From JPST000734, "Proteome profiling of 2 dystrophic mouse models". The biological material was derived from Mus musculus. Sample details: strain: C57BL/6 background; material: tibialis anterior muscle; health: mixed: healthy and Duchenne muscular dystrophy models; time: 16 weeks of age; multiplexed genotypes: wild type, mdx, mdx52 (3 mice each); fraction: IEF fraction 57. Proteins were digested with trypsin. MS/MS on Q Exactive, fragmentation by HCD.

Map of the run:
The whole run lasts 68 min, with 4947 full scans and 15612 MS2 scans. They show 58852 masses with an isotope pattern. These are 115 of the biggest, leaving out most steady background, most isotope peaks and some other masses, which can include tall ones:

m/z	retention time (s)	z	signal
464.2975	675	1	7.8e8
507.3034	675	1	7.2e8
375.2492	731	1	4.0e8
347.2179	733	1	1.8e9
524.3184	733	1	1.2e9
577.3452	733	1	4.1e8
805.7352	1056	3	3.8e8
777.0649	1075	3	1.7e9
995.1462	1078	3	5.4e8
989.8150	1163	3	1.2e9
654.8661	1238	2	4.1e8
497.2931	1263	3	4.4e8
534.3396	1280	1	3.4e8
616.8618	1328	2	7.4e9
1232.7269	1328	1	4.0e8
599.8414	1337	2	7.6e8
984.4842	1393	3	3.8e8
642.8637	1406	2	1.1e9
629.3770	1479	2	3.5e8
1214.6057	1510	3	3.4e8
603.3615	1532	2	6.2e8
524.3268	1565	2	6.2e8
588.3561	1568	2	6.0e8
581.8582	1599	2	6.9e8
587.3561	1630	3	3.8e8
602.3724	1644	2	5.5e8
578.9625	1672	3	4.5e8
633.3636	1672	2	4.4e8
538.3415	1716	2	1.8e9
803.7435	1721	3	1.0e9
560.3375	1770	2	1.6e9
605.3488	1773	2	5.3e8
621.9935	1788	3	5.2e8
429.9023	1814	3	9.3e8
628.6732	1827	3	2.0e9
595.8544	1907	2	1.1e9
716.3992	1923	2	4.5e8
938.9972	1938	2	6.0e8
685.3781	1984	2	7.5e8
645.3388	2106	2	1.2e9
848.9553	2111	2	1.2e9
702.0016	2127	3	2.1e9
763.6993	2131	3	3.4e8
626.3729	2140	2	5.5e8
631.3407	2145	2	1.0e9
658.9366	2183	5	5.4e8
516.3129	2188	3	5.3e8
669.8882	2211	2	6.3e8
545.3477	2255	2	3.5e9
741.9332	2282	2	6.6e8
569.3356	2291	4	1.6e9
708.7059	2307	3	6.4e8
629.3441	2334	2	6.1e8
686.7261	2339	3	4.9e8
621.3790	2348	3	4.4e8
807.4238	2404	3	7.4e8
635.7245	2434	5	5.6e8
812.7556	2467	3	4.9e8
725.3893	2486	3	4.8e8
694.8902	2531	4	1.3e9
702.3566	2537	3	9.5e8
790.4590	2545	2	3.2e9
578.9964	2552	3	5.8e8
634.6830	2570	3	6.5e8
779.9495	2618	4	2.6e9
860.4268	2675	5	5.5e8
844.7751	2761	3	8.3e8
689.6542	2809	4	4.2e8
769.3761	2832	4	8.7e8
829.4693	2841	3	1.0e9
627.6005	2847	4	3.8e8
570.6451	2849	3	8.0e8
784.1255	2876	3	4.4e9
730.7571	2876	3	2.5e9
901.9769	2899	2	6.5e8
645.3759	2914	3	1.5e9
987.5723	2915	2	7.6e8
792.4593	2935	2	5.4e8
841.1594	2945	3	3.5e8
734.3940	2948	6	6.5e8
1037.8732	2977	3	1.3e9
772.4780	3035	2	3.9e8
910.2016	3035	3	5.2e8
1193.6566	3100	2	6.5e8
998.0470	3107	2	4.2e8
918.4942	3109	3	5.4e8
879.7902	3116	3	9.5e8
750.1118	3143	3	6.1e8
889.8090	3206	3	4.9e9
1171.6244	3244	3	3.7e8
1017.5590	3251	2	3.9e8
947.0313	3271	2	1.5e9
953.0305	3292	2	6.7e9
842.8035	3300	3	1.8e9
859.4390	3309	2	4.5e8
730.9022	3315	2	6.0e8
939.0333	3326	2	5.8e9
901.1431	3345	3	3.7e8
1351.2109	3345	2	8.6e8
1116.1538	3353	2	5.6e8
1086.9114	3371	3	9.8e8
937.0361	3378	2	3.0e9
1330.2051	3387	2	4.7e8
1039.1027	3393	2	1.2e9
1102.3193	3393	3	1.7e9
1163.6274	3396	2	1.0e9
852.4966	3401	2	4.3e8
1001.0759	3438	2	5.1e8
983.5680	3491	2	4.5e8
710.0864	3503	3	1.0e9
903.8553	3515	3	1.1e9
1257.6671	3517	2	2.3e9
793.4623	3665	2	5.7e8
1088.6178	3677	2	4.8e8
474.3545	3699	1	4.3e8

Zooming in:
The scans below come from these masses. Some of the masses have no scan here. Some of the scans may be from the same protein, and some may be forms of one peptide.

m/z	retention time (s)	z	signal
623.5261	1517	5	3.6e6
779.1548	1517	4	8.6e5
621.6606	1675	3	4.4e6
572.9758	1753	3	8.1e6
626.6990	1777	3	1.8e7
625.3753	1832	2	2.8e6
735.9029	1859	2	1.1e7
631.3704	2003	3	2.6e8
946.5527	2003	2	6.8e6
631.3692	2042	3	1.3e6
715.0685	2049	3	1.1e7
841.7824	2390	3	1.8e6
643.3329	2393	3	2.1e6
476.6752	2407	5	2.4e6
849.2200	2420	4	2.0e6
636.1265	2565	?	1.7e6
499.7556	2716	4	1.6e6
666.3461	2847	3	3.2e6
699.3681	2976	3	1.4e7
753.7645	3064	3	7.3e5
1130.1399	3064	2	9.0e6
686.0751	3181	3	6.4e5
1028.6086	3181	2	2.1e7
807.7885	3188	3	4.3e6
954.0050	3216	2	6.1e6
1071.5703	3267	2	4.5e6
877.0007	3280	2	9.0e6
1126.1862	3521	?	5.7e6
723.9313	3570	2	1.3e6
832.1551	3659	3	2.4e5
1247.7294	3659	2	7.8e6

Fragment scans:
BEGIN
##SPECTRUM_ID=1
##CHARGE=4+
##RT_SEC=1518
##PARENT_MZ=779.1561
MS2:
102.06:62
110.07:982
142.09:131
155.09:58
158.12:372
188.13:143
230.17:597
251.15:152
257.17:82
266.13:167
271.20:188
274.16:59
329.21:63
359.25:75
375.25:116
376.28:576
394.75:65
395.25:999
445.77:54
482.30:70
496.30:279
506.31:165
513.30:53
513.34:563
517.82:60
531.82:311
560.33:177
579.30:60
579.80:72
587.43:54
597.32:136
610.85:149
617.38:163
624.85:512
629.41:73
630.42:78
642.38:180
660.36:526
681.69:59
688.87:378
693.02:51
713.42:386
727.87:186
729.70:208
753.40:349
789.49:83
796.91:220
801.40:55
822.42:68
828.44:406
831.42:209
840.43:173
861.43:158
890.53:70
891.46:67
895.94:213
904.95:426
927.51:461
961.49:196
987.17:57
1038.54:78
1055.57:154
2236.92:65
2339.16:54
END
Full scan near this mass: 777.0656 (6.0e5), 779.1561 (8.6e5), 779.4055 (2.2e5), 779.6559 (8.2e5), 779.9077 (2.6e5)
Putative IDs:
1. [+229.1629]-K[+229.1629]SDTTAGEAGESSELHQVDAEHK[+229.1629] [99%]
Source protein: EH domain-binding protein 1-like protein 1 (Ehbp1l1, Q99MS7)
Fragment matches: 102.06 = imm E | 110.07 = imm H | 230.17 = whole tag | 251.15 = LH internal | 257.17 = y2++ | 266.13 = HQ internal | 359.25 = y1-NH3 | 376.28 = y1 | 395.25 = b3++ | 445.77 = b4++ | 496.30 = b5++ | 513.34 = y2 | 531.82 = b6++ | 560.33 = b7++ | 587.43 = b1 | 624.85 = b8++ | 642.38 = y3 | 660.36 = b9++ | 688.87 = b10++ | 713.42 = y4 | 729.70 = b17+++ | 753.40 = b11++ | 789.49 = b3 | 796.91 = b12++ | 828.44 = y5 | 831.42 = b13-H2O++ | 840.43 = b13++ | 890.53 = b4 | 895.94 = b14-H2O++ | 904.95 = b14++ | 927.51 = y6 | 961.49 = b15++ | 1038.54 = y7-NH3 | 1055.57 = y7

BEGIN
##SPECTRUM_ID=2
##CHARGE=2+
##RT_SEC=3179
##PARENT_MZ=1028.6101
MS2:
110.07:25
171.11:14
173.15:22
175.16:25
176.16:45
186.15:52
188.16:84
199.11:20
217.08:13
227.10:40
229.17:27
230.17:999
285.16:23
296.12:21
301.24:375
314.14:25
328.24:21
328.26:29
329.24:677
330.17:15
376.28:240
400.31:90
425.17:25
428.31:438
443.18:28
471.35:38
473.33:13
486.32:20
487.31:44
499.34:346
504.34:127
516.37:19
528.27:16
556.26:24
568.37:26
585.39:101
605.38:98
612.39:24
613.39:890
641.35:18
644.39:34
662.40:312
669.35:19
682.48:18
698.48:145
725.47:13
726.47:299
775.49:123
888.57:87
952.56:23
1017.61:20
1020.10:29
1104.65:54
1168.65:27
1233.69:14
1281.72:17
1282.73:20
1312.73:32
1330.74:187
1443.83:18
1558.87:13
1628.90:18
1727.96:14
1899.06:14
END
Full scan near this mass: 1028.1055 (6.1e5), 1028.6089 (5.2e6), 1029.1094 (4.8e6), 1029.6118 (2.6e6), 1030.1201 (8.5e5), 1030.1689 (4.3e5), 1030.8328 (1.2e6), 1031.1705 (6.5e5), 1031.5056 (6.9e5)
Putative IDs:
1. [+229.1629]-VVANLPESELLGTQK[+229.1629] [99%]
Source protein: EH domain-binding protein 1-like protein 1 (Ehbp1l1, Q99MS7)
Fragment matches: 171.11 = VA internal | 199.11 = PE-CO internal | 217.08 = ES internal | 227.10 = PE internal | 230.17 = whole tag | 285.16 = VAN internal | 296.12 = PES-H2O internal | 301.24 = a1 | 314.14 = PES internal | 329.24 = b1 | 330.17 = SEL internal | 376.28 = y1 | 400.31 = a2 | 428.31 = b2 | 443.18 = PESE internal | 471.35 = a3 | 486.32 = y2-H2O | 487.31 = y2-NH3 | 499.34 = b3 | 504.34 = y2 | 556.26 = PESEL internal | 585.39 = a4 | 605.38 = y3 | 613.39 = b4 | 644.39 = y4-H2O | 662.40 = y4 | 669.35 = PESELL internal | 698.48 = a5 | 726.47 = b5 | 775.49 = y5 | 888.57 = y6 | 952.56 = b7 | 1017.61 = y7 | 1020.10 = precursor-NH3++ | 1104.65 = y8 | 1168.65 = b9 | 1233.69 = y9 | 1281.72 = b10 | 1282.73 = b10 isotope | 1312.73 = y10-H2O | 1330.74 = y10 | 1443.83 = y11 | 1628.90 = y13 | 1727.96 = y14

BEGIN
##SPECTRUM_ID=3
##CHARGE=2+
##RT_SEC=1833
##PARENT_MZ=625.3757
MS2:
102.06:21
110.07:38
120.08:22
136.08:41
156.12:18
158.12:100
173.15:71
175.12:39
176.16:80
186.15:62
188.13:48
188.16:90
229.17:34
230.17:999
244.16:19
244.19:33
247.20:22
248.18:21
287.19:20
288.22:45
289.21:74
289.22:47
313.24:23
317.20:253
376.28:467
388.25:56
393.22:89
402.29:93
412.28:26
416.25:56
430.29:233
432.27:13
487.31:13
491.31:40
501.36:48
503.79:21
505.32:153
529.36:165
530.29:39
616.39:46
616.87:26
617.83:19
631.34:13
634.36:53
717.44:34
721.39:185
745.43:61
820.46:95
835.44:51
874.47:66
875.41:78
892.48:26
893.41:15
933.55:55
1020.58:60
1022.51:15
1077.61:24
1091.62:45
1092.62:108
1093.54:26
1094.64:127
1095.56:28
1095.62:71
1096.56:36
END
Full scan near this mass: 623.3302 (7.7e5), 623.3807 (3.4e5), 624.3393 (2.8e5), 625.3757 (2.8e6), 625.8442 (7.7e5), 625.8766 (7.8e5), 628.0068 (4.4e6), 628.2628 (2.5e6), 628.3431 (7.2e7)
Putative IDs:
1. [+229.1629]-SLVSEEK[+229.1629] [99%]
Source protein: Kinesin-like protein KIF3C (Kif3c, O35066)
Fragment matches: 102.06 = imm E | 230.17 = whole tag | 289.21 = a1 | 317.20 = b1 | 376.28 = y1 | 402.29 = a2 | 412.28 = b2-H2O | 430.29 = b2 | 487.31 = y2-H2O | 501.36 = a3 | 505.32 = y2 | 529.36 = b3 | 616.39 = b4 | 634.36 = y3 | 717.44 = a5 | 721.39 = y4 | 745.43 = b5 | 820.46 = y5 | 874.47 = b6 | 933.55 = y6

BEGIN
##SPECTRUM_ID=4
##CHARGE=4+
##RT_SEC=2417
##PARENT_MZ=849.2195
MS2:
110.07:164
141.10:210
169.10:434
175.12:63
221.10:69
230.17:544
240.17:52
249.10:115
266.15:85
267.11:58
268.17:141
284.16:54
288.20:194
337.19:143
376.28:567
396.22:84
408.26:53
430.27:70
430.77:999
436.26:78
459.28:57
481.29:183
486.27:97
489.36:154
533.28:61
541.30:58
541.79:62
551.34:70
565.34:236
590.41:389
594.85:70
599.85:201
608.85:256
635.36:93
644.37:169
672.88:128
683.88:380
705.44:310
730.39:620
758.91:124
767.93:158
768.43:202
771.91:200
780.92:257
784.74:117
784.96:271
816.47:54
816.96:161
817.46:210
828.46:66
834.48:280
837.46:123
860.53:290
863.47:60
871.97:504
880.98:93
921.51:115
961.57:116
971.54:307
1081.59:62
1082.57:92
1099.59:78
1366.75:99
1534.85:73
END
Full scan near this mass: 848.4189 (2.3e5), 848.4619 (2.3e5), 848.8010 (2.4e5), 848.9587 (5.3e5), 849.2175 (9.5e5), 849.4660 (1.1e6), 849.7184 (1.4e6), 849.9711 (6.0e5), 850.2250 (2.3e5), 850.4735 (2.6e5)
Putative IDs:
1. [+229.1629]-TK[+229.1629]GDTPASAGDTLSVPAPAVQHEDTIK[+229.1629] [99%]
Source protein: MICOS complex subunit MIC60 (Immt, E9PVS5)
Fragment matches: 110.07 = imm H | 141.10 = PA-CO internal | 169.10 = PA internal | 230.17 = whole tag | 249.10 = HE-H2O internal | 266.15 = PAP internal | 267.11 = HE internal | 268.17 = VPA internal | 284.16 = SVP internal | 337.19 = PAPA internal | 376.28 = y1 | 396.22 = PAVQ internal | 430.77 = b4++ | 436.26 = PAPAV internal | 481.29 = b5++ | 486.27 = y6++ | 489.36 = y2 | 533.28 = PAVQH internal | 541.30 = y7-H2O++ | 541.79 = y7-NH3++ | 565.34 = b7++ | 590.41 = y3 | 608.85 = b8++ | 644.37 = b9++ | 672.88 = b10++ | 683.88 = y10++ | 705.44 = y4 | 730.39 = b11++ | 758.91 = y12-H2O++ | 767.93 = y12++ | 768.43 = y12++ isotope | 771.91 = b12-H2O++ | 780.92 = b12++ | 816.47 = y5-H2O | 817.46 = y13++ | 828.46 = b13-H2O++ | 834.48 = y5 | 837.46 = b13++ | 860.53 = b4 | 871.97 = b14-H2O++ | 880.98 = b14++ | 921.51 = b15-H2O++ | 961.57 = b5 | 971.54 = y6 | 1081.59 = y7-H2O | 1082.57 = y7-NH3 | 1099.59 = y7 | 1366.75 = y10 | 1534.85 = y12

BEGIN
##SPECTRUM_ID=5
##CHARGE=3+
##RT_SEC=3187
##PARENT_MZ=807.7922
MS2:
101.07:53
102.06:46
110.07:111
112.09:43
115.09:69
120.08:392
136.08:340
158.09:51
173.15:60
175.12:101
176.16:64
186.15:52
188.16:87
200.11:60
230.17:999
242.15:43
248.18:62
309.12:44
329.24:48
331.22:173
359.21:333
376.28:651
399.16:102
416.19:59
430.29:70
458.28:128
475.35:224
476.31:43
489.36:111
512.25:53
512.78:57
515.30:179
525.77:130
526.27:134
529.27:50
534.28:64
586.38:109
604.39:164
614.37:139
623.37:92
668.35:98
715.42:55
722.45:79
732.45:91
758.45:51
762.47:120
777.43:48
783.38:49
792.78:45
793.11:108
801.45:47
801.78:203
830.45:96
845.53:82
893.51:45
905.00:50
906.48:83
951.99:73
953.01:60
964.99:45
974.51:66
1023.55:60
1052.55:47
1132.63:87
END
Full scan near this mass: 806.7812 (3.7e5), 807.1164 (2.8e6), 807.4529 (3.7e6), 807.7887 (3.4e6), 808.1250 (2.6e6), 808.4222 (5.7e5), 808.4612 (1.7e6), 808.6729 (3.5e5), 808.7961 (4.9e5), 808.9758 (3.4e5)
Putative IDs:
1. [+229.1629]-EVGVYEALK[+229.1629]D[-18.0106]DSWLK[+229.1629] [45%]
2. [+229.1629]-EVGVYEALK[+229.1629]DD[-18.0106]SWLK[+229.1629] [45%]
The doubt is over which residue is modified.
Source protein: Malate dehydrogenase, cytoplasmic (Mdh1, P14152)
Fragment matches (best match): 102.06 = imm E | 136.08 = imm Y | 230.17 = whole tag | 331.22 = a1 | 359.21 = b1 | 376.28 = y1 | 430.29 = a2 | 458.28 = b2 | 489.36 = y2 | 515.30 = b3 | 586.38 = a4 | 614.37 = b4 | 715.42 = b9-H2O++ | 758.45 = y9++ | 762.47 = y4 | 777.43 = b5 | 830.45 = b11++ | 906.48 = b6 | 974.51 = y6 | 1023.55 = b14++

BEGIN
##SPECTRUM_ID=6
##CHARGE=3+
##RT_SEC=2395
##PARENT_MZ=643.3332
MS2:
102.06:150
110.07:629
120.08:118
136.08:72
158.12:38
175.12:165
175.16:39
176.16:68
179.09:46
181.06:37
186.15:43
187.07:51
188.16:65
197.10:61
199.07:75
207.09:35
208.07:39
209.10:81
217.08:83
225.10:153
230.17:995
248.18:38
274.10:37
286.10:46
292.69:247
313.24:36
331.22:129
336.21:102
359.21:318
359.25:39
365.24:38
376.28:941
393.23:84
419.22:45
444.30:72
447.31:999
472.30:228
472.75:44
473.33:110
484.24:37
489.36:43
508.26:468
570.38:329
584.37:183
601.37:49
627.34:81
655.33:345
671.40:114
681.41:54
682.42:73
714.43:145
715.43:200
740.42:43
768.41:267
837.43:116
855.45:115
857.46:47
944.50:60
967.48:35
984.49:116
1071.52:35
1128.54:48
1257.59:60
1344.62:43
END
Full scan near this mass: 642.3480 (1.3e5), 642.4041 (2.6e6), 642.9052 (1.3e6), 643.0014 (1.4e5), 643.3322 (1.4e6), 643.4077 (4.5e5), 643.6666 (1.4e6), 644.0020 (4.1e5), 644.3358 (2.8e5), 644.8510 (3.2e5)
Putative IDs:
1. [+229.1629]-YDFLSESGESHAK[+229.1629] [99%]
Source protein: Double-stranded RNA-specific editase 1 (Adarb1, Q91ZS8)
Fragment matches: 102.06 = imm E | 110.07 = imm H | 120.08 = imm F | 136.08 = imm Y | 187.07 = GE internal | 197.10 = SH-CO internal | 199.07 = SE-H2O internal | 207.09 = SH-H2O internal | 209.10 = HA internal | 217.08 = SE internal | 225.10 = SH internal | 230.17 = whole tag | 274.10 = ESG internal | 292.69 = y3++ | 336.21 = y4++ | 359.25 = y1-NH3 | 365.24 = a1 | 376.28 = y1 | 393.23 = b1 | 447.31 = y2 | 472.75 = y7++ | 508.26 = b2 | 584.37 = y3 | 627.34 = a3 | 655.33 = b3 | 671.40 = y4 | 740.42 = a4 | 768.41 = b4 | 837.43 = b5-H2O | 855.45 = b5 | 857.46 = y6 | 944.50 = y7 | 984.49 = b6 | 1071.52 = b7 | 1128.54 = b8 | 1257.59 = b9 | 1344.62 = b10

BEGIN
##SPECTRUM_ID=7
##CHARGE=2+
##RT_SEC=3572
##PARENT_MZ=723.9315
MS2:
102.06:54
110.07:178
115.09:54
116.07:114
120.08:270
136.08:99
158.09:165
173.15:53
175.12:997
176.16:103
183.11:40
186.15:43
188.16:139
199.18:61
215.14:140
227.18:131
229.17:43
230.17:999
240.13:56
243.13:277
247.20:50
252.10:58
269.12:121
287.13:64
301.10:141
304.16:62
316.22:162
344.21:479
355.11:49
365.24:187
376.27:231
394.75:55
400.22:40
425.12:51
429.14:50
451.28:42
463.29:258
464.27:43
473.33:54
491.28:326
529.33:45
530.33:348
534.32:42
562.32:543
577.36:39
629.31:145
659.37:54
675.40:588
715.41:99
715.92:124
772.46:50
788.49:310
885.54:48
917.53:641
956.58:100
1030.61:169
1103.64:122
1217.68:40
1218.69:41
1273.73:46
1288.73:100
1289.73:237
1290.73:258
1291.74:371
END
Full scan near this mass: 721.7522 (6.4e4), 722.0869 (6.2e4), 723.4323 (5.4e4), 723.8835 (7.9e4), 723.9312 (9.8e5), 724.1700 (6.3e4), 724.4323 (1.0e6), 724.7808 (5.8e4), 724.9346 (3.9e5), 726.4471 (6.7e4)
Putative IDs:
1. [+229.1629]-NFALLELLER [99%]
Source protein: E3 ubiquitin-protein ligase TRIM23 (Trim23, Q8BGX0)
Fragment matches: 102.06 = imm E | 120.08 = imm F | 158.09 = y1-NH3 | 175.12 = y1 | 199.18 = LL-CO internal | 215.14 = LE-CO internal | 227.18 = LL internal | 230.17 = whole tag | 243.13 = LE internal | 287.13 = y2-NH3 | 304.16 = y2 | 316.22 = a1 | 344.21 = b1 | 400.22 = y3-NH3 | 463.29 = a2 | 491.28 = b2 | 530.33 = y4 | 534.32 = a3 | 562.32 = b3 | 659.37 = y5 | 675.40 = b4 | 715.41 = precursor-NH3++ | 715.92 = precursor-NH3++ isotope | 772.46 = y6 | 788.49 = b5 | 885.54 = y7 | 917.53 = b6 | 956.58 = y8 | 1030.61 = b7 | 1103.64 = y9

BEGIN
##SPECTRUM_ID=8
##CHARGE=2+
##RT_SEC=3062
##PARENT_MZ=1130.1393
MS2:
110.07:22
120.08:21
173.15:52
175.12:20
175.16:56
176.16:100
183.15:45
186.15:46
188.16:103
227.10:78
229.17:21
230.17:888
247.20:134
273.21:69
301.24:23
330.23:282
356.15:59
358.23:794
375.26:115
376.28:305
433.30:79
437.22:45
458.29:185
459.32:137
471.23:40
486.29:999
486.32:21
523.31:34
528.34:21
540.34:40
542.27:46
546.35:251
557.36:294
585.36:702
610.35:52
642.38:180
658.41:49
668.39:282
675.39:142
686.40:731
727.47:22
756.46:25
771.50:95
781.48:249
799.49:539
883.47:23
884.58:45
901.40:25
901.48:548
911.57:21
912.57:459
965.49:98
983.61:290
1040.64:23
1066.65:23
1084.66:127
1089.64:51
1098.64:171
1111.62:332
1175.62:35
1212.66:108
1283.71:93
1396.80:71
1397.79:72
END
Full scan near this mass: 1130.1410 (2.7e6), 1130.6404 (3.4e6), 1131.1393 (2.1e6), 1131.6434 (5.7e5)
Putative IDs:
1. [+229.1629]-QQVTILATPLPEESM[+15.9949]K[+229.1629] [99%]
Source protein: Syntaxin-4 (Stx4, P70452)
Fragment matches: 227.10 = PE internal | 230.17 = whole tag | 330.23 = a1 | 356.15 = PEE internal | 358.23 = b1 | 376.28 = y1 | 458.29 = a2 | 459.32 = y2-CH4SO | 486.29 = b2 | 523.31 = y2 | 546.35 = y3-CH4SO | 557.36 = a3 | 585.36 = b3 | 610.35 = y3 | 658.41 = a4 | 668.39 = b4-H2O | 675.39 = y4-CH4SO | 686.40 = b4 | 771.50 = a5 | 781.48 = b5-H2O | 799.49 = b5 | 884.58 = a6 | 901.48 = y6-CH4SO | 912.57 = b6 | 965.49 = y6 | 983.61 = b7 | 1066.65 = b8-H2O | 1084.66 = b8 | 1111.62 = y8-CH4SO | 1175.62 = y8 | 1212.66 = y9-CH4SO | 1283.71 = y10-CH4SO | 1396.80 = y11-CH4SO

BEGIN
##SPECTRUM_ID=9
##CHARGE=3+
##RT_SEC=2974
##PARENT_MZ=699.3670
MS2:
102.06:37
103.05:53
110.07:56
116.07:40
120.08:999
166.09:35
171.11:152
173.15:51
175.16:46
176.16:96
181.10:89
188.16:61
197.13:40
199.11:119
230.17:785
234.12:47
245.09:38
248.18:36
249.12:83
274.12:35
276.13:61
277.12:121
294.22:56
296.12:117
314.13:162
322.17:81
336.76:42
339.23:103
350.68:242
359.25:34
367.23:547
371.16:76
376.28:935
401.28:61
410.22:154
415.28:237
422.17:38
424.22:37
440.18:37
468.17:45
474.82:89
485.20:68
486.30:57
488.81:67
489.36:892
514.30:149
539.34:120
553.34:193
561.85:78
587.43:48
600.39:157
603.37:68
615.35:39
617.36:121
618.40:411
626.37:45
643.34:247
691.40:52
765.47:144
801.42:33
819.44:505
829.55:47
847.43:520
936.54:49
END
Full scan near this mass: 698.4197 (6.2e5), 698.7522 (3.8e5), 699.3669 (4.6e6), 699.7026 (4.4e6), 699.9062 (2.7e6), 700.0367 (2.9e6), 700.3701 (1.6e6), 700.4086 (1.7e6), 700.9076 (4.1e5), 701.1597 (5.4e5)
Putative IDs:
1. [+229.1629]-HFEGFPTDGNFELK[+229.1629] [99%]
Source protein: Prostaglandin reductase 1 (Ptgr1, Q91YR9)
Fragment matches: 102.06 = imm E | 110.07 = imm H | 120.08 = imm F | 171.11 = PT-CO internal | 181.10 = PT-H2O internal | 199.11 = PT internal | 230.17 = whole tag | 249.12 = FE-CO internal | 277.12 = FE internal | 296.12 = PTD-H2O internal | 314.13 = PTD internal | 322.17 = b3++ | 339.23 = a1 | 350.68 = b4++ | 359.25 = y1-NH3 | 367.23 = b1 | 371.16 = PTDG internal | 376.28 = y1 | 424.22 = b5++ | 485.20 = PTDGN internal | 486.30 = a2 | 489.36 = y2 | 514.30 = b2 | 600.39 = y3-H2O | 615.35 = a3 | 618.40 = y3 | 643.34 = b3 | 765.47 = y4 | 819.44 = a5 | 847.43 = b5 | 936.54 = y6

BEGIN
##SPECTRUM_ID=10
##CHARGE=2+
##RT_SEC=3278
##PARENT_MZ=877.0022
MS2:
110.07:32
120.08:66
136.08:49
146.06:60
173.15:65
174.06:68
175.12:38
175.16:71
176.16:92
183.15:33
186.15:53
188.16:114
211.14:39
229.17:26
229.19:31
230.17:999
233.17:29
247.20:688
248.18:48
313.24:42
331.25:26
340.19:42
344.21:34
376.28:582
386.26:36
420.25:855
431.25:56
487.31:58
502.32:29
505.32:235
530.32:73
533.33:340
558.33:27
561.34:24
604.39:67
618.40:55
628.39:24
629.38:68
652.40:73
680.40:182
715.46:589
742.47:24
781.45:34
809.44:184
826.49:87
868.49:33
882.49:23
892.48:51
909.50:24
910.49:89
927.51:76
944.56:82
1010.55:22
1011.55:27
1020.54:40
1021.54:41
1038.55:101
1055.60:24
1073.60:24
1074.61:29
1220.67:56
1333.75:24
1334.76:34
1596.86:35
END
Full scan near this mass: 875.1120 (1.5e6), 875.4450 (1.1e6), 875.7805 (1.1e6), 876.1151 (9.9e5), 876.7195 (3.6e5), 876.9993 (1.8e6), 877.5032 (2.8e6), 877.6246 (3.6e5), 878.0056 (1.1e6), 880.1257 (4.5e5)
Putative IDs:
1. [+229.1629]-W[+3.9949]LFETQPLEK[+229.1629] [90%]
Source protein: Xin actin-binding repeat-containing protein 2 (Xirp2, Q4U4S6)
Fragment matches: 120.08 = imm F | 183.15 = PL-CO internal | 211.14 = PL internal | 230.17 = whole tag | 340.19 = PLE internal | 376.28 = y1 | 420.25 = b1 | 487.31 = y2-H2O | 505.32 = y2 | 533.33 = b2 | 618.40 = y3 | 652.40 = a3 | 680.40 = b3 | 715.46 = y4 | 781.45 = a4 | 809.44 = b4 | 826.49 = y5-NH3 | 868.49 = precursor-NH3++ | 882.49 = a5 | 892.48 = b5-H2O | 910.49 = b5 | 944.56 = y6 | 1010.55 = a6 | 1011.55 = a6 isotope | 1020.54 = b6-H2O | 1021.54 = b6-H2O isotope | 1038.55 = b6 | 1055.60 = y7-H2O | 1073.60 = y7 | 1074.61 = y7 isotope | 1220.67 = y8 | 1333.75 = y9 | 1334.76 = y9 isotope

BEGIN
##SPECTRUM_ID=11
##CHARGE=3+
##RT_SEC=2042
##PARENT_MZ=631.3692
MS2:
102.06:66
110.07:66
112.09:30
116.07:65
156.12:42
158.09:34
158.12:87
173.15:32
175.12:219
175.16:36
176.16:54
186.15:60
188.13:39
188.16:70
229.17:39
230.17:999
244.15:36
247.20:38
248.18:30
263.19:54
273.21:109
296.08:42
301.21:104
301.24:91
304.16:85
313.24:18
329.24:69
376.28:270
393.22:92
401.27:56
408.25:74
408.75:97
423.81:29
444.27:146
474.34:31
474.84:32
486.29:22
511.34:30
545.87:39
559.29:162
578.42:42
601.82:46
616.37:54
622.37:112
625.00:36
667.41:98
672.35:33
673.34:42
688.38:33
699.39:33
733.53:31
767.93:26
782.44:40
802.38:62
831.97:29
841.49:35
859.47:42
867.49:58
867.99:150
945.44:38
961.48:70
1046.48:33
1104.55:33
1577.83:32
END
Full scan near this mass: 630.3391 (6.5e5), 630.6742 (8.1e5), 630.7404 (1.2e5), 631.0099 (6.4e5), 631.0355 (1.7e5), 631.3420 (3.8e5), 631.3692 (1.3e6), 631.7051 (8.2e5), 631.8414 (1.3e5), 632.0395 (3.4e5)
Putative IDs:
1. [+229.1629]-VDDNEE[+14.0157]TIK[+229.1629]K[+229.1629] [90%]
Source protein: Adenylate kinase isoenzyme 1 (Ak1, Q9R0Y5)
Fragment matches: 102.06 = imm E | 230.17 = whole tag | 301.24 = a1 | 329.24 = b1 | 376.28 = y1 | 423.81 = y3++ | 444.27 = b2 | 474.34 = y4++ | 474.84 = y4++ isotope | 545.87 = y5++ | 559.29 = b3 | 667.41 = y7++ | 673.34 = b4 | 733.53 = y2 | 782.44 = y9++ | 802.38 = b5 | 945.44 = b6 | 1046.48 = b7

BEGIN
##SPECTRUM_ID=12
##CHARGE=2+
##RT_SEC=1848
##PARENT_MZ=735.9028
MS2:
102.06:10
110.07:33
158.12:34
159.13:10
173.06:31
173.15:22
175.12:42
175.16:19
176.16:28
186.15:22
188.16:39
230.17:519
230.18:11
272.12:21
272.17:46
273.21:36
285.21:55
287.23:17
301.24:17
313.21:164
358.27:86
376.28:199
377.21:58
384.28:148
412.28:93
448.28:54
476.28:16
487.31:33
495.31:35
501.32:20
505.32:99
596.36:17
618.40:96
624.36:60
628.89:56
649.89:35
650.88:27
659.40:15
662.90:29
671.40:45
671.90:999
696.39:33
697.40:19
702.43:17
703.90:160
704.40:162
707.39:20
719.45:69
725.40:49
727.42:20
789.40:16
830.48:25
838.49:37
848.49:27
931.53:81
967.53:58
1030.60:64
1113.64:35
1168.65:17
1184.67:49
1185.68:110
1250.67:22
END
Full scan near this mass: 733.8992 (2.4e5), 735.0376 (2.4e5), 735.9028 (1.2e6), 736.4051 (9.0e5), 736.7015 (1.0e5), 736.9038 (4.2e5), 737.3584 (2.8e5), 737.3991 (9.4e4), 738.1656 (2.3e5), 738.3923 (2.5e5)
Putative IDs:
1. [+229.1629]-M[+15.9949]VM[+15.9949]ETIEK[+229.1629] [99%]
Source protein: Splicing factor 3B subunit 1 (Sf3b1, Q99NB9)
Fragment matches: 102.06 = imm E | 230.17 = whole tag | 358.27 = y1-H2O | 376.28 = y1 | 377.21 = b1 | 412.28 = b2-CH4SO | 448.28 = a2 | 476.28 = b2 | 487.31 = y2-H2O | 505.32 = y2 | 618.40 = y3 | 702.43 = y4-NH3 | 703.90 = precursor-CH4SO++ | 704.40 = precursor-CH4SO++ isotope | 719.45 = y4 | 789.40 = b5-CH4SO | 830.48 = y5-H2O | 848.49 = y5 | 931.53 = y6-CH4SO | 1030.60 = y7-CH4SO

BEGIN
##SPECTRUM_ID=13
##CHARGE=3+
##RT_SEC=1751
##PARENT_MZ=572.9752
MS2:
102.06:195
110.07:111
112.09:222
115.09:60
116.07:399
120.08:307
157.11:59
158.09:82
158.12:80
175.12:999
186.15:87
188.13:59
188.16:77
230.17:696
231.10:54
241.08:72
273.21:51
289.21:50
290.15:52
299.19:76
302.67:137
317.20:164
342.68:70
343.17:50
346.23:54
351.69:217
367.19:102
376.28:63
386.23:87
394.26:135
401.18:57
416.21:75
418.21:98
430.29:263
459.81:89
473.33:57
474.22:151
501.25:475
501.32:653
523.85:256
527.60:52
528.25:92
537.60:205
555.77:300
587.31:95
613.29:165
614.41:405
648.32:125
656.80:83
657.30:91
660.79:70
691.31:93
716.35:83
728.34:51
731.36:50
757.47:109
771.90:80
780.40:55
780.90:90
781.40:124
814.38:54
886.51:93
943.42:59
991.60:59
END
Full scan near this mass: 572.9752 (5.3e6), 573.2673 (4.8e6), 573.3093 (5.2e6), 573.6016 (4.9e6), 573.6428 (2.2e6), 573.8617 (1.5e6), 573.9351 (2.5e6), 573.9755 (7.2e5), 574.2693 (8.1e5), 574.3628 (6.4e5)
Putative IDs:
1. [+229.1629]-SLALE[+14.0157]EEQRQDR [90%]
Source protein: Protein-cysteine N-palmitoyltransferase HHAT-like protein (Hhatl, Q9D1G3)
Fragment matches: 102.06 = imm E | 112.09 = imm R-NH3 | 157.11 = y1-H2O | 158.09 = y1-NH3 | 175.12 = y1 | 230.17 = whole tag | 289.21 = a1 | 290.15 = y2 | 317.20 = b1 | 342.68 = y5-H2O++ | 343.17 = y5-NH3++ | 351.69 = y5++ | 401.18 = y3-NH3 | 416.21 = y6++ | 418.21 = y3 | 430.29 = b2 | 473.33 = a3 | 501.32 = b3 | 528.25 = QRQD internal | 614.41 = b4 | 757.47 = b5 | 771.90 = b11++ | 814.38 = y6-NH3 | 886.51 = b6 | 943.42 = y7-NH3

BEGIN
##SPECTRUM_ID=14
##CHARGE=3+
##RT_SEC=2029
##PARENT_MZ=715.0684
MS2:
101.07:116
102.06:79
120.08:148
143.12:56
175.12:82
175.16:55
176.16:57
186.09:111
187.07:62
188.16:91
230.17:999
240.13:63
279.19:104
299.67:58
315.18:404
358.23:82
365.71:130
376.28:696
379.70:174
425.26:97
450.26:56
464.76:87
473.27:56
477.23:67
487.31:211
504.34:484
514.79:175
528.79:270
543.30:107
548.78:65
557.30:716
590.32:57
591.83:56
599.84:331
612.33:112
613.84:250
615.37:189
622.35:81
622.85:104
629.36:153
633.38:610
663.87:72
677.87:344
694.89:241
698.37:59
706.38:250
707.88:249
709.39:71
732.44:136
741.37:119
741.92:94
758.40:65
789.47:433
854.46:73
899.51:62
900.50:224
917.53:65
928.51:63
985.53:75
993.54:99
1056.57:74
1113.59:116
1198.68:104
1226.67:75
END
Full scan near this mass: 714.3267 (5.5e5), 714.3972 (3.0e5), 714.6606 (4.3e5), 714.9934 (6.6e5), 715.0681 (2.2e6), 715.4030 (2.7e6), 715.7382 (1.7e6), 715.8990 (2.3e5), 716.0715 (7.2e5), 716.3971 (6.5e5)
Putative IDs:
1. [+229.1629]-QRDELGQGLQGVEQK[+229.1629] [99%]
Source protein: Cytoskeleton-associated protein 4 (Ckap4, Q8BMK4)
Fragment matches: 101.07 = imm Q | 102.06 = imm E | 186.09 = GQ internal | 230.17 = whole tag | 315.18 = b3++ | 358.23 = b1 | 376.28 = y1 | 379.70 = b4++ | 450.26 = y6-H2O++ | 464.76 = b6++ | 487.31 = y2-NH3 | 504.34 = y2 | 528.79 = b7++ | 548.78 = b8-NH3++ | 557.30 = b8++ | 599.84 = y9-NH3++ | 612.33 = b3-NH3 | 613.84 = b9++ | 615.37 = y3-H2O | 629.36 = b3 | 633.38 = y3 | 677.87 = b10++ | 706.38 = b11++ | 709.39 = precursor-NH3+++ | 732.44 = y4 | 741.37 = b4-NH3 | 758.40 = b4 | 789.47 = y5 | 854.46 = b5-NH3 | 899.51 = y6-H2O | 900.50 = y6-NH3 | 917.53 = y6 | 928.51 = b6 | 1056.57 = b7 | 1113.59 = b8 | 1198.68 = a9 | 1226.67 = b9

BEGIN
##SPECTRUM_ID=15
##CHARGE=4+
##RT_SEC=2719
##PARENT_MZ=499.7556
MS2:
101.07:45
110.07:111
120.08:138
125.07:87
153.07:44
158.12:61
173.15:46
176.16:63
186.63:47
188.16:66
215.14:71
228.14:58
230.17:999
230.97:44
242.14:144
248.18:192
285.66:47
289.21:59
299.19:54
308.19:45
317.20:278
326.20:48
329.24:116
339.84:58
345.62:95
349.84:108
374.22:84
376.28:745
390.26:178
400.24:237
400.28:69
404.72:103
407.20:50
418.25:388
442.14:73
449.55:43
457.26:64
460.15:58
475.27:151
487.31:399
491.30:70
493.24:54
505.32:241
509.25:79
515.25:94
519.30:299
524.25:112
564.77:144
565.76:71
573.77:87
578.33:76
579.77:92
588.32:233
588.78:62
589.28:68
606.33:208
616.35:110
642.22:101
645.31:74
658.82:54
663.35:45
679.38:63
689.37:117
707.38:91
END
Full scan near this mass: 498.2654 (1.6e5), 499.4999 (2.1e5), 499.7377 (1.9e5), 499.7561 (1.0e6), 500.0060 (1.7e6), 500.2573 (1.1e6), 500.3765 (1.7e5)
Putative IDs:
1. [+229.1629]-STTSTIESFAAQEK[+229.1629] with a calcium ion in place of two protons (+37.947 Da) (unlocalised) [90%]
Source protein: Luc7-like protein 3 (Luc7l3, Q5SUF2)
Fragment matches: 101.07 = imm Q | 120.08 = imm F | 215.14 = TI internal | 230.17 = whole tag | 289.21 = a1 | 317.20 = b1 | 376.28 = y1 | 390.26 = a2 | 400.24 = b2-H2O | 407.20 = y5++ | 418.25 = b2 | 491.30 = a3 | 515.25 = y7-H2O++ | 519.30 = b3 | 524.25 = y7++ | 578.33 = a4 | 579.77 = y8-H2O++ | 588.32 = b4-H2O | 588.78 = y8++ | 589.28 = y8++ isotope | 606.33 = b4 | 645.31 = y9++ | 679.38 = a5 | 689.37 = b5-H2O | 707.38 = b5

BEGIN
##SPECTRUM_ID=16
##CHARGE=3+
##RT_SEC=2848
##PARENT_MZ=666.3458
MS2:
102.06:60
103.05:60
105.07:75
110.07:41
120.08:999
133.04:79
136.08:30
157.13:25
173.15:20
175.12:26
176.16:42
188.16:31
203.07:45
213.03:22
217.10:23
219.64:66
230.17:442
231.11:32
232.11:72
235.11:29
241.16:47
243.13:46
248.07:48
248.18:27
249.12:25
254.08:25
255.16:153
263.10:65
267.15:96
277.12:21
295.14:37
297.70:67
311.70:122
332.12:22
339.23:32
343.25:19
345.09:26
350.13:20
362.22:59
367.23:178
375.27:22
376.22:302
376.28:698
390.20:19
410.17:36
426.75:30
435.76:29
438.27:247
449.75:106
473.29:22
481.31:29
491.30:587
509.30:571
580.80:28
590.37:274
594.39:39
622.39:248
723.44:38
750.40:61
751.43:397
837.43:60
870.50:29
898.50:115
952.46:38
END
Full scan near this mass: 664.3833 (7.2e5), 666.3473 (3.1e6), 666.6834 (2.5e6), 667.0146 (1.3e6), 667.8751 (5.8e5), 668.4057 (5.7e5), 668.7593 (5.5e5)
Putative IDs:
1. [+229.1629]-HAALEFFDSC[+57.0215]VDK[+229.1629] [99%]
Source protein: DENN domain-containing protein 4B (Dennd4b, Q3U1Y4)
Fragment matches: 102.06 = imm E | 110.07 = imm H | 120.08 = imm F | 133.04 = imm C(cam) | 203.07 = DS internal | 219.64 = b2++ | 230.17 = whole tag | 235.11 = FD-CO internal | 243.13 = LE internal | 248.07 = SC[+57.0215] internal | 249.12 = EF-CO internal | 255.16 = b3++ | 263.10 = FD internal | 267.15 = FF-CO internal | 277.12 = EF internal | 295.14 = FF internal | 311.70 = b4++ | 332.12 = FDS-H2O internal | 339.23 = a1 | 350.13 = FDS internal | 367.23 = b1 | 376.22 = b5++ | 376.28 = y1 | 390.20 = LEF internal | 410.17 = FFD internal | 438.27 = b2 | 449.75 = b6++ | 473.29 = y2-H2O | 481.31 = a3 | 491.30 = y2 | 509.30 = b3 | 580.80 = b8++ | 590.37 = y3 | 594.39 = a4 | 622.39 = b4 | 723.44 = a5 | 750.40 = y4 | 751.43 = b5 | 837.43 = y5 | 870.50 = a6 | 898.50 = b6 | 952.46 = y6

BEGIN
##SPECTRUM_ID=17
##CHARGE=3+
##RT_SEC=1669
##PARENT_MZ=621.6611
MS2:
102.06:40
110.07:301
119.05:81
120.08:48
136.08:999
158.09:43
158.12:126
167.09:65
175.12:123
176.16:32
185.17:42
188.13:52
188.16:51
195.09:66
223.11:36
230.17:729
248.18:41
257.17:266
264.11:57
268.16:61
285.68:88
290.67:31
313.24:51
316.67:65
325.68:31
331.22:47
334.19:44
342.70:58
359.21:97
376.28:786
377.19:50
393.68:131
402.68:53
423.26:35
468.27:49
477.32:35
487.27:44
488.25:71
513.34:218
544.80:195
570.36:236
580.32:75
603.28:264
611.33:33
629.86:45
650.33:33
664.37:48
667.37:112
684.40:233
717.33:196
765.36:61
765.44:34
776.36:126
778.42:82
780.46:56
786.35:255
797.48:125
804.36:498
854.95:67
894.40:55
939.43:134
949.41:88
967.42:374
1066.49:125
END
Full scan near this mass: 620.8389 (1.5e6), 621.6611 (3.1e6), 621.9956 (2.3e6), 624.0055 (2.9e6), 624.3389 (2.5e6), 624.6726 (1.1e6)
Putative IDs:
1. [+229.1629]-EEDNSYVINGHK[+229.1629] [99%]
Source protein: Acyl-Coenzyme A dehydrogenase family, member 12 (Acad12, D3Z7X0)
Fragment matches: 102.06 = imm E | 110.07 = imm H | 136.08 = imm Y | 167.09 = GH-CO internal | 195.09 = GH internal | 230.17 = whole tag | 257.17 = y2++ | 285.68 = y3++ | 331.22 = a1 | 334.19 = y4-NH3++ | 342.70 = y4++ | 359.21 = b1 | 376.28 = y1 | 488.25 = b2 | 513.34 = y2 | 570.36 = y3 | 603.28 = b3 | 667.37 = y4-NH3 | 684.40 = y4 | 717.33 = b4 | 776.36 = a5 | 780.46 = y5-NH3 | 786.35 = b5-H2O | 797.48 = y5 | 804.36 = b5 | 939.43 = a6 | 949.41 = b6-H2O | 967.42 = b6 | 1066.49 = b7

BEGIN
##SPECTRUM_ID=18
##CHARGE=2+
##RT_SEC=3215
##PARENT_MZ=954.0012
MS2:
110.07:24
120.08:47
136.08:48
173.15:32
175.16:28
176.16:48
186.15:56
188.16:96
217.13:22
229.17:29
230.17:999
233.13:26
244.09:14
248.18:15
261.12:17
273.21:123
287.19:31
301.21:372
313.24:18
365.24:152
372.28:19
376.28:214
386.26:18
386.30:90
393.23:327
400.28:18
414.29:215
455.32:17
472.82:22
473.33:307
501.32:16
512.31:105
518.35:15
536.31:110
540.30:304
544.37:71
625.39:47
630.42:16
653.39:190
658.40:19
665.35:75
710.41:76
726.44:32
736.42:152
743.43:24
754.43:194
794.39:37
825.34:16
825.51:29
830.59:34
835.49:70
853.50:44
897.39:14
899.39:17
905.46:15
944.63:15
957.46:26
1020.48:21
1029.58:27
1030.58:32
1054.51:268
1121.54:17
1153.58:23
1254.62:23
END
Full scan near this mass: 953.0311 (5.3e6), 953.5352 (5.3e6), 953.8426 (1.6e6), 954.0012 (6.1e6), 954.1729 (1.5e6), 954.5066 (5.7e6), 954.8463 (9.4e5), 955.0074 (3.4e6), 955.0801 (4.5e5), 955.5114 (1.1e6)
Putative IDs:
1. [+229.1629]-YFLTVPYEEC[+57.0215]K[+229.1629] [90%]
Source protein: Nicotinamide riboside kinase 1 (Nmrk1, Q91W63) (or a close relative)
Fragment matches: 120.08 = imm F | 136.08 = imm Y | 230.17 = whole tag | 233.13 = PY-CO internal | 261.12 = PY internal | 365.24 = a1 | 376.28 = y1 | 393.23 = b1 | 512.31 = a2 | 536.31 = y2 | 540.30 = b2 | 625.39 = a3 | 653.39 = b3 | 665.35 = y3 | 726.44 = a4 | 736.42 = b4-H2O | 754.43 = b4 | 794.39 = y4 | 825.51 = a5 | 835.49 = b5-H2O | 853.50 = b5 | 957.46 = y5 | 1054.51 = y6 | 1153.58 = y7 | 1254.62 = y8

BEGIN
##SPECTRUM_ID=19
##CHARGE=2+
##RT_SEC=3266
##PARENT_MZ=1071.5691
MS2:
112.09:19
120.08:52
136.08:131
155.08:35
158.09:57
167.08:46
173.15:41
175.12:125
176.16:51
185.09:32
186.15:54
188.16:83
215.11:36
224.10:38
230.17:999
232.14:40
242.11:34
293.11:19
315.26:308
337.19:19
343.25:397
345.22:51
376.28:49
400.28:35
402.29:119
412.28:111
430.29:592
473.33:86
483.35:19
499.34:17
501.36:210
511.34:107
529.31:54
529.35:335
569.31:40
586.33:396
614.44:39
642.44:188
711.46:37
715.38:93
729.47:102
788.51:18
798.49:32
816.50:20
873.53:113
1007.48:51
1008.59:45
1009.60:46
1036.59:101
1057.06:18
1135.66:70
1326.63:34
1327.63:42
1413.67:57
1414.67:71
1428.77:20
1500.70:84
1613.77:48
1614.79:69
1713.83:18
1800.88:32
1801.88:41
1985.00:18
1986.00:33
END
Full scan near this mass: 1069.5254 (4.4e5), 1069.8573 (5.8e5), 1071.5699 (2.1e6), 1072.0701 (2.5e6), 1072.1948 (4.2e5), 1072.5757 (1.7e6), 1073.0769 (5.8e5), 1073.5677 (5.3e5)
Putative IDs:
1. [+229.1629]-LSVLSSGYVYEEGPSLGR [99%]
Source protein: Biotin--protein ligase (Hlcs, Q920N2)
Fragment matches: 112.09 = imm R-NH3 | 136.08 = imm Y | 155.08 = GP internal | 158.09 = y1-NH3 | 167.08 = PS-H2O internal | 175.12 = y1 | 185.09 = PS internal | 215.11 = y2-NH3 | 224.10 = GPS-H2O internal | 230.17 = whole tag | 232.14 = y2 | 242.11 = GPS internal | 293.11 = YE internal | 315.26 = a1 | 343.25 = b1 | 345.22 = y3 | 402.29 = a2 | 412.28 = b2-H2O | 430.29 = b2 | 501.36 = a3 | 511.34 = b3-H2O | 529.31 = y5 | 529.35 = b3 | 569.31 = y6-NH3 | 586.33 = y6 | 614.44 = a4 | 642.44 = b4 | 711.46 = b5-H2O | 715.38 = y7 | 729.47 = b5 | 788.51 = a6 | 798.49 = b6-H2O | 816.50 = b6 | 873.53 = b7 | 1007.48 = y9 | 1008.59 = a8 | 1009.60 = a8 isotope | 1036.59 = b8 | 1135.66 = b9 | 1326.63 = y12 | 1327.63 = y12 isotope | 1413.67 = y13 | 1414.67 = y13 isotope | 1500.70 = y14 | 1613.77 = y15

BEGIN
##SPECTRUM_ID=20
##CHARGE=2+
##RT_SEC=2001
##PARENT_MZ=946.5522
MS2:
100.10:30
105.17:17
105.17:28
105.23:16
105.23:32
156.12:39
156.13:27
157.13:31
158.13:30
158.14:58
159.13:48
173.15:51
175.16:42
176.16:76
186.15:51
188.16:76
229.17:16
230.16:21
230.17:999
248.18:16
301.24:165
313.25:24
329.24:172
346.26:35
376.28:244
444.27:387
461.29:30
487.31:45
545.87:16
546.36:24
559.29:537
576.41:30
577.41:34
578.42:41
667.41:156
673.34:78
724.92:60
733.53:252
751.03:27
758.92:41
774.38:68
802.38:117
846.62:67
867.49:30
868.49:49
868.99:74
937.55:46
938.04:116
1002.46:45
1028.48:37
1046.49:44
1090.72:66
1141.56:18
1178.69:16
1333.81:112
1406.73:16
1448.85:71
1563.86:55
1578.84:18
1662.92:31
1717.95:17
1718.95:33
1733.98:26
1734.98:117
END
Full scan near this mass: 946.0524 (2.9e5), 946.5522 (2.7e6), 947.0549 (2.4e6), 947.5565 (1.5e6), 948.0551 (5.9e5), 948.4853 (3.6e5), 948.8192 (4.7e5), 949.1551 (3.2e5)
The same neutral mass as scan 11, at another charge. Shared peaks include scan 11's b3, b4, b5, b7, y1, y2, y5++ and y7++.
Putative IDs:
1. [+229.1629]-VDDNEE[+14.0157]TIK[+229.1629]K[+229.1629] [90%]
Source protein: Adenylate kinase isoenzyme 1 (Ak1, Q9R0Y5)
Fragment matches: 230.17 = whole tag | 301.24 = a1 | 329.24 = b1 | 376.28 = y1 | 444.27 = b2 | 545.87 = y5++ | 559.29 = b3 | 667.41 = y7++ | 673.34 = b4 | 724.92 = y8++ | 733.53 = y2 | 758.92 = b9++ | 774.38 = a5 | 802.38 = b5 | 846.62 = y3 | 937.55 = precursor-H2O++ | 938.04 = precursor-NH3++ | 1028.48 = b7-H2O | 1046.49 = b7 | 1090.72 = y5 | 1141.56 = b8-H2O | 1333.81 = y7 | 1448.85 = y8 | 1563.86 = y9

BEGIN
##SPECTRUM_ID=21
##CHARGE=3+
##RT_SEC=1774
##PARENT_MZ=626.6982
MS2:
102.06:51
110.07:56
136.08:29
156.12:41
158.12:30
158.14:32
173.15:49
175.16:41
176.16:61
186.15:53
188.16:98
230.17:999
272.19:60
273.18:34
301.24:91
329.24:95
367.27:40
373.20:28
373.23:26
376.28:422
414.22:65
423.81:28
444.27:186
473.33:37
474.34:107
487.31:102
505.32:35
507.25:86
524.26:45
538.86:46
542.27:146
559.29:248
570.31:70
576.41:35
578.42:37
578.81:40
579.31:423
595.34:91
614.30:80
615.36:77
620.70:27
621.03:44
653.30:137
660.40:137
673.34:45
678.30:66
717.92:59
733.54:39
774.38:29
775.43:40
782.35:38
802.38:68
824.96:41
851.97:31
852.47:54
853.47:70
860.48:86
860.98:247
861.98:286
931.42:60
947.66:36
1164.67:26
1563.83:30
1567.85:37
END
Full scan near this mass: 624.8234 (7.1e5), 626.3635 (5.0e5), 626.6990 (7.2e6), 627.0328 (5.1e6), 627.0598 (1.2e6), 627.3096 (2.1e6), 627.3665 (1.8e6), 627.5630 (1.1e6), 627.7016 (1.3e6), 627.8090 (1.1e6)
Against scan 11, the neutral mass is about 14.01 Da lighter. Recurring here: that scan's b2, b3, b4, b5, y1, y2, y3++ and y4++. Shifted by that mass, divided by the ion's charge: scan 11's b6 to 931.42, y5++ to 538.86, y7++ to 660.40, y9++ to 775.43.
Putative IDs:
1. [+229.1629]-VDDNEETIK[+229.1629]K[+229.1629] [99%]
Source protein: Adenylate kinase isoenzyme 1 (Ak1, Q9R0Y5)
Fragment matches: 102.06 = imm E | 230.17 = whole tag | 301.24 = a1 | 329.24 = b1 | 367.27 = y2++ | 376.28 = y1 | 423.81 = y3++ | 444.27 = b2 | 474.34 = y4++ | 538.86 = y5++ | 559.29 = b3 | 620.70 = precursor-H2O+++ | 621.03 = precursor-NH3+++ | 660.40 = y7++ | 673.34 = b4 | 717.92 = y8++ | 733.54 = y2 | 774.38 = a5 | 775.43 = y9++ | 802.38 = b5 | 931.42 = b6 | 947.66 = y4

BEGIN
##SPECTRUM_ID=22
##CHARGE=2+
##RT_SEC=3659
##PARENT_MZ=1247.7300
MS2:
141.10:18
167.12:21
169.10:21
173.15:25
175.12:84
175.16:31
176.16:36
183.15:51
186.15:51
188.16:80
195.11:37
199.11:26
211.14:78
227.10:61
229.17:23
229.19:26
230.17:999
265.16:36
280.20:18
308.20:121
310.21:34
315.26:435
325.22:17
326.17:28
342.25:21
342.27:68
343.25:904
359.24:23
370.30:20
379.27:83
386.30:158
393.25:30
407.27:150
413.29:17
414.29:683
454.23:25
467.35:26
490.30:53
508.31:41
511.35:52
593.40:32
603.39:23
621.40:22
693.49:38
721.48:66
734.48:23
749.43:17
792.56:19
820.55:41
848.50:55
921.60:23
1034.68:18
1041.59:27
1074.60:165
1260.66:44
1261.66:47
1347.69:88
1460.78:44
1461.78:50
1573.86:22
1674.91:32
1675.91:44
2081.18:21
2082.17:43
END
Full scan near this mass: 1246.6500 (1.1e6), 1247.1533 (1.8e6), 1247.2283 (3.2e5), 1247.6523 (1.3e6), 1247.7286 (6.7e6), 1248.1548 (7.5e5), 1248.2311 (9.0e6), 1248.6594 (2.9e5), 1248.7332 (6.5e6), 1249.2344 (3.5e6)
Putative IDs:
1. [+229.1629]-LAPPLVTLLSGEPEVQYVALR [99%]
Source protein: AP-2 complex subunit beta (Ap2b1, Q9DBG3)
Fragment matches: 141.10 = AP-CO internal | 167.12 = PP-CO internal | 169.10 = AP internal | 175.12 = y1 | 183.15 = PL-CO internal | 195.11 = PP internal | 199.11 = EP-CO internal | 211.14 = PL internal | 227.10 = EP internal | 230.17 = whole tag | 308.20 = PPL internal | 310.21 = PLV internal | 315.26 = a1 | 326.17 = PEV internal | 343.25 = b1 | 359.24 = y3 | 386.30 = a2 | 407.27 = PPLV internal | 414.29 = b2 | 454.23 = PEVQ internal | 508.31 = PPLVT internal | 511.35 = b3 | 621.40 = PPLVTL internal | 693.49 = a5 | 721.48 = b5 | 749.43 = y6 | 792.56 = a6 | 820.55 = b6 | 848.50 = y7 | 921.60 = b7 | 1034.68 = b8 | 1074.60 = y9 | 1260.66 = y11 | 1261.66 = y11 isotope | 1347.69 = y12 | 1460.78 = y13 | 1461.78 = y13 isotope | 1573.86 = y14 | 1674.91 = y15 | 1675.91 = y15 isotope | 2081.18 = y19 | 2082.17 = y19 isotope

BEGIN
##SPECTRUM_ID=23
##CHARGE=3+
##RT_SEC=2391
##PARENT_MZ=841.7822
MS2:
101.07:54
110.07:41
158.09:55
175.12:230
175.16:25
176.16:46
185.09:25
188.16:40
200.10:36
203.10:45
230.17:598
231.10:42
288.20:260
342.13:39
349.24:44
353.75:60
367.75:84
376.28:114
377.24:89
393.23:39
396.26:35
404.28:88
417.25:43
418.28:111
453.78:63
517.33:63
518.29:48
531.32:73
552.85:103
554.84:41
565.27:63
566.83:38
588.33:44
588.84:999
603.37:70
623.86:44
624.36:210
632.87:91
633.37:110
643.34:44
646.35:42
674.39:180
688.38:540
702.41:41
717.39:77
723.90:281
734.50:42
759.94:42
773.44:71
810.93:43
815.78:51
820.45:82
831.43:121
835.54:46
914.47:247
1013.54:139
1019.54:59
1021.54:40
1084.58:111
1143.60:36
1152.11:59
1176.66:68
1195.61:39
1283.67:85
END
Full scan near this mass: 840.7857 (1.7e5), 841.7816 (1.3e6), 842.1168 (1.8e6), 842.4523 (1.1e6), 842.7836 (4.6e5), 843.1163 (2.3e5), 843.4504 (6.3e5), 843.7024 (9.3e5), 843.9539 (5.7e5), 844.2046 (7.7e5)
Putative IDs:
1. [+229.1629]-FK[+229.1629]TPEDAQAVM[+15.9949]NAQTEIR [99%]
Source protein: La-related protein 7 (Larp7, Q05CL8)
Fragment matches: 101.07 = imm Q | 158.09 = y1-NH3 | 175.12 = y1 | 200.10 = AQ internal | 203.10 = TE-CO internal | 230.17 = whole tag | 231.10 = TE internal | 288.20 = y2 | 342.13 = PED internal | 349.24 = a1 | 367.75 = b2++ | 377.24 = b1 | 417.25 = y3 | 418.28 = b3++ | 518.29 = y4 | 531.32 = b5++ | 588.84 = b6++ | 624.36 = b7++ | 646.35 = y5 | 688.38 = b8++ | 717.39 = y6 | 723.90 = b9++ | 734.50 = b2 | 773.44 = b10++ | 820.45 = precursor-CH4SO+++ | 831.43 = y7 | 835.54 = b3 | 914.47 = y8-CH4SO | 1013.54 = y9-CH4SO | 1084.58 = y10-CH4SO | 1176.66 = b6 | 1283.67 = y12-CH4SO

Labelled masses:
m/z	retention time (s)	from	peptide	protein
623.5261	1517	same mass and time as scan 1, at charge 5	[+229.1629]-K[+229.1629]SDTTAGEAGESSELHQVDAEHK[+229.1629]	Ehbp1l1
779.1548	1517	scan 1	[+229.1629]-K[+229.1629]SDTTAGEAGESSELHQVDAEHK[+229.1629]	Ehbp1l1
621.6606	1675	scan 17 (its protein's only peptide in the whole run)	[+229.1629]-EEDNSYVINGHK[+229.1629]	Acad12 (rests on one peptide)
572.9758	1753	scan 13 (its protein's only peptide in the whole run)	[+229.1629]-SLALE[+14.0157]EEQRQDR	Hhatl (rests on one peptide)
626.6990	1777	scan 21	[+229.1629]-VDDNEETIK[+229.1629]K[+229.1629]	Ak1
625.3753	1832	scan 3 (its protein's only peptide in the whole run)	[+229.1629]-SLVSEEK[+229.1629]	Kif3c (rests on one peptide)
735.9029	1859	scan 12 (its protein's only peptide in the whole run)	[+229.1629]-M[+15.9949]VM[+15.9949]ETIEK[+229.1629]	Sf3b1 (rests on one peptide)
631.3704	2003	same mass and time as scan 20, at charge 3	[+229.1629]-VDDNEE[+14.0157]TIK[+229.1629]K[+229.1629]	Ak1
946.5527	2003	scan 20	[+229.1629]-VDDNEE[+14.0157]TIK[+229.1629]K[+229.1629]	Ak1
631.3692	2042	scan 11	[+229.1629]-VDDNEE[+14.0157]TIK[+229.1629]K[+229.1629]	Ak1
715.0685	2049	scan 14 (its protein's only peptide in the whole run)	[+229.1629]-QRDELGQGLQGVEQK[+229.1629]	Ckap4 (rests on one peptide)
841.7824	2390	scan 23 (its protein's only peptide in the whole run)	[+229.1629]-FK[+229.1629]TPEDAQAVM[+15.9949]NAQTEIR	Larp7 (rests on one peptide)
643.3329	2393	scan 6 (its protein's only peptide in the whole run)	[+229.1629]-YDFLSESGESHAK[+229.1629]	Adarb1 (rests on one peptide)
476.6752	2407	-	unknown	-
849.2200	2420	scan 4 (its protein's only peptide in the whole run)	[+229.1629]-TK[+229.1629]GDTPASAGDTLSVPAPAVQHEDTIK[+229.1629]	Immt (rests on one peptide)
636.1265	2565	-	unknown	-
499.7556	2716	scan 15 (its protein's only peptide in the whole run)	[+229.1629]-STTSTIESFAAQEK[+229.1629], carrying a calcium ion in place of two protons (+37.947 Da) at an undetermined site	Luc7l3 (rests on one peptide)
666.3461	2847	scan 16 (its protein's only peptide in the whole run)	[+229.1629]-HAALEFFDSC[+57.0215]VDK[+229.1629]	Dennd4b (rests on one peptide)
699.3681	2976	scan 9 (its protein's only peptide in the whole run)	[+229.1629]-HFEGFPTDGNFELK[+229.1629]	Ptgr1 (rests on one peptide)
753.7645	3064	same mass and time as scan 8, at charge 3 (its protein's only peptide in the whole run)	[+229.1629]-QQVTILATPLPEESM[+15.9949]K[+229.1629]	Stx4 (rests on one peptide)
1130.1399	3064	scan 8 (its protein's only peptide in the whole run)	[+229.1629]-QQVTILATPLPEESM[+15.9949]K[+229.1629]	Stx4 (rests on one peptide)
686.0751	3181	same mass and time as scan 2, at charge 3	[+229.1629]-VVANLPESELLGTQK[+229.1629]	Ehbp1l1
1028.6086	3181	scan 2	[+229.1629]-VVANLPESELLGTQK[+229.1629]	Ehbp1l1
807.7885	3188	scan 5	[+229.1629]-EVGVYEALK[+229.1629]D[-18.0106]DSWLK[+229.1629] (site uncertain)	Mdh1
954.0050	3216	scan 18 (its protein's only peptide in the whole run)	[+229.1629]-YFLTVPYEEC[+57.0215]K[+229.1629]	Nmrk1 (or a close relative) (rests on one peptide)
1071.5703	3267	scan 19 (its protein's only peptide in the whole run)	[+229.1629]-LSVLSSGYVYEEGPSLGR	Hlcs (rests on one peptide)
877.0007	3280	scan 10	[+229.1629]-W[+3.9949]LFETQPLEK[+229.1629]	Xirp2
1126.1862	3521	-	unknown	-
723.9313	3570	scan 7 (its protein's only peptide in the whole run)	[+229.1629]-NFALLELLER	Trim23 (rests on one peptide)
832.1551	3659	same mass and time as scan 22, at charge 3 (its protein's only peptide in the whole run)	[+229.1629]-LAPPLVTLLSGEPEVQYVALR	Ap2b1 (rests on one peptide)
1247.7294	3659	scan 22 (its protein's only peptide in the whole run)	[+229.1629]-LAPPLVTLLSGEPEVQYVALR	Ap2b1 (rests on one peptide)

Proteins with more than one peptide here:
- Scans 1 and 2: 2 peptides of EH domain-binding protein 1-like protein 1 (Ehbp1l1, Q99MS7). These scans cover residues 401-423 and 894-908 of its 1716 residues.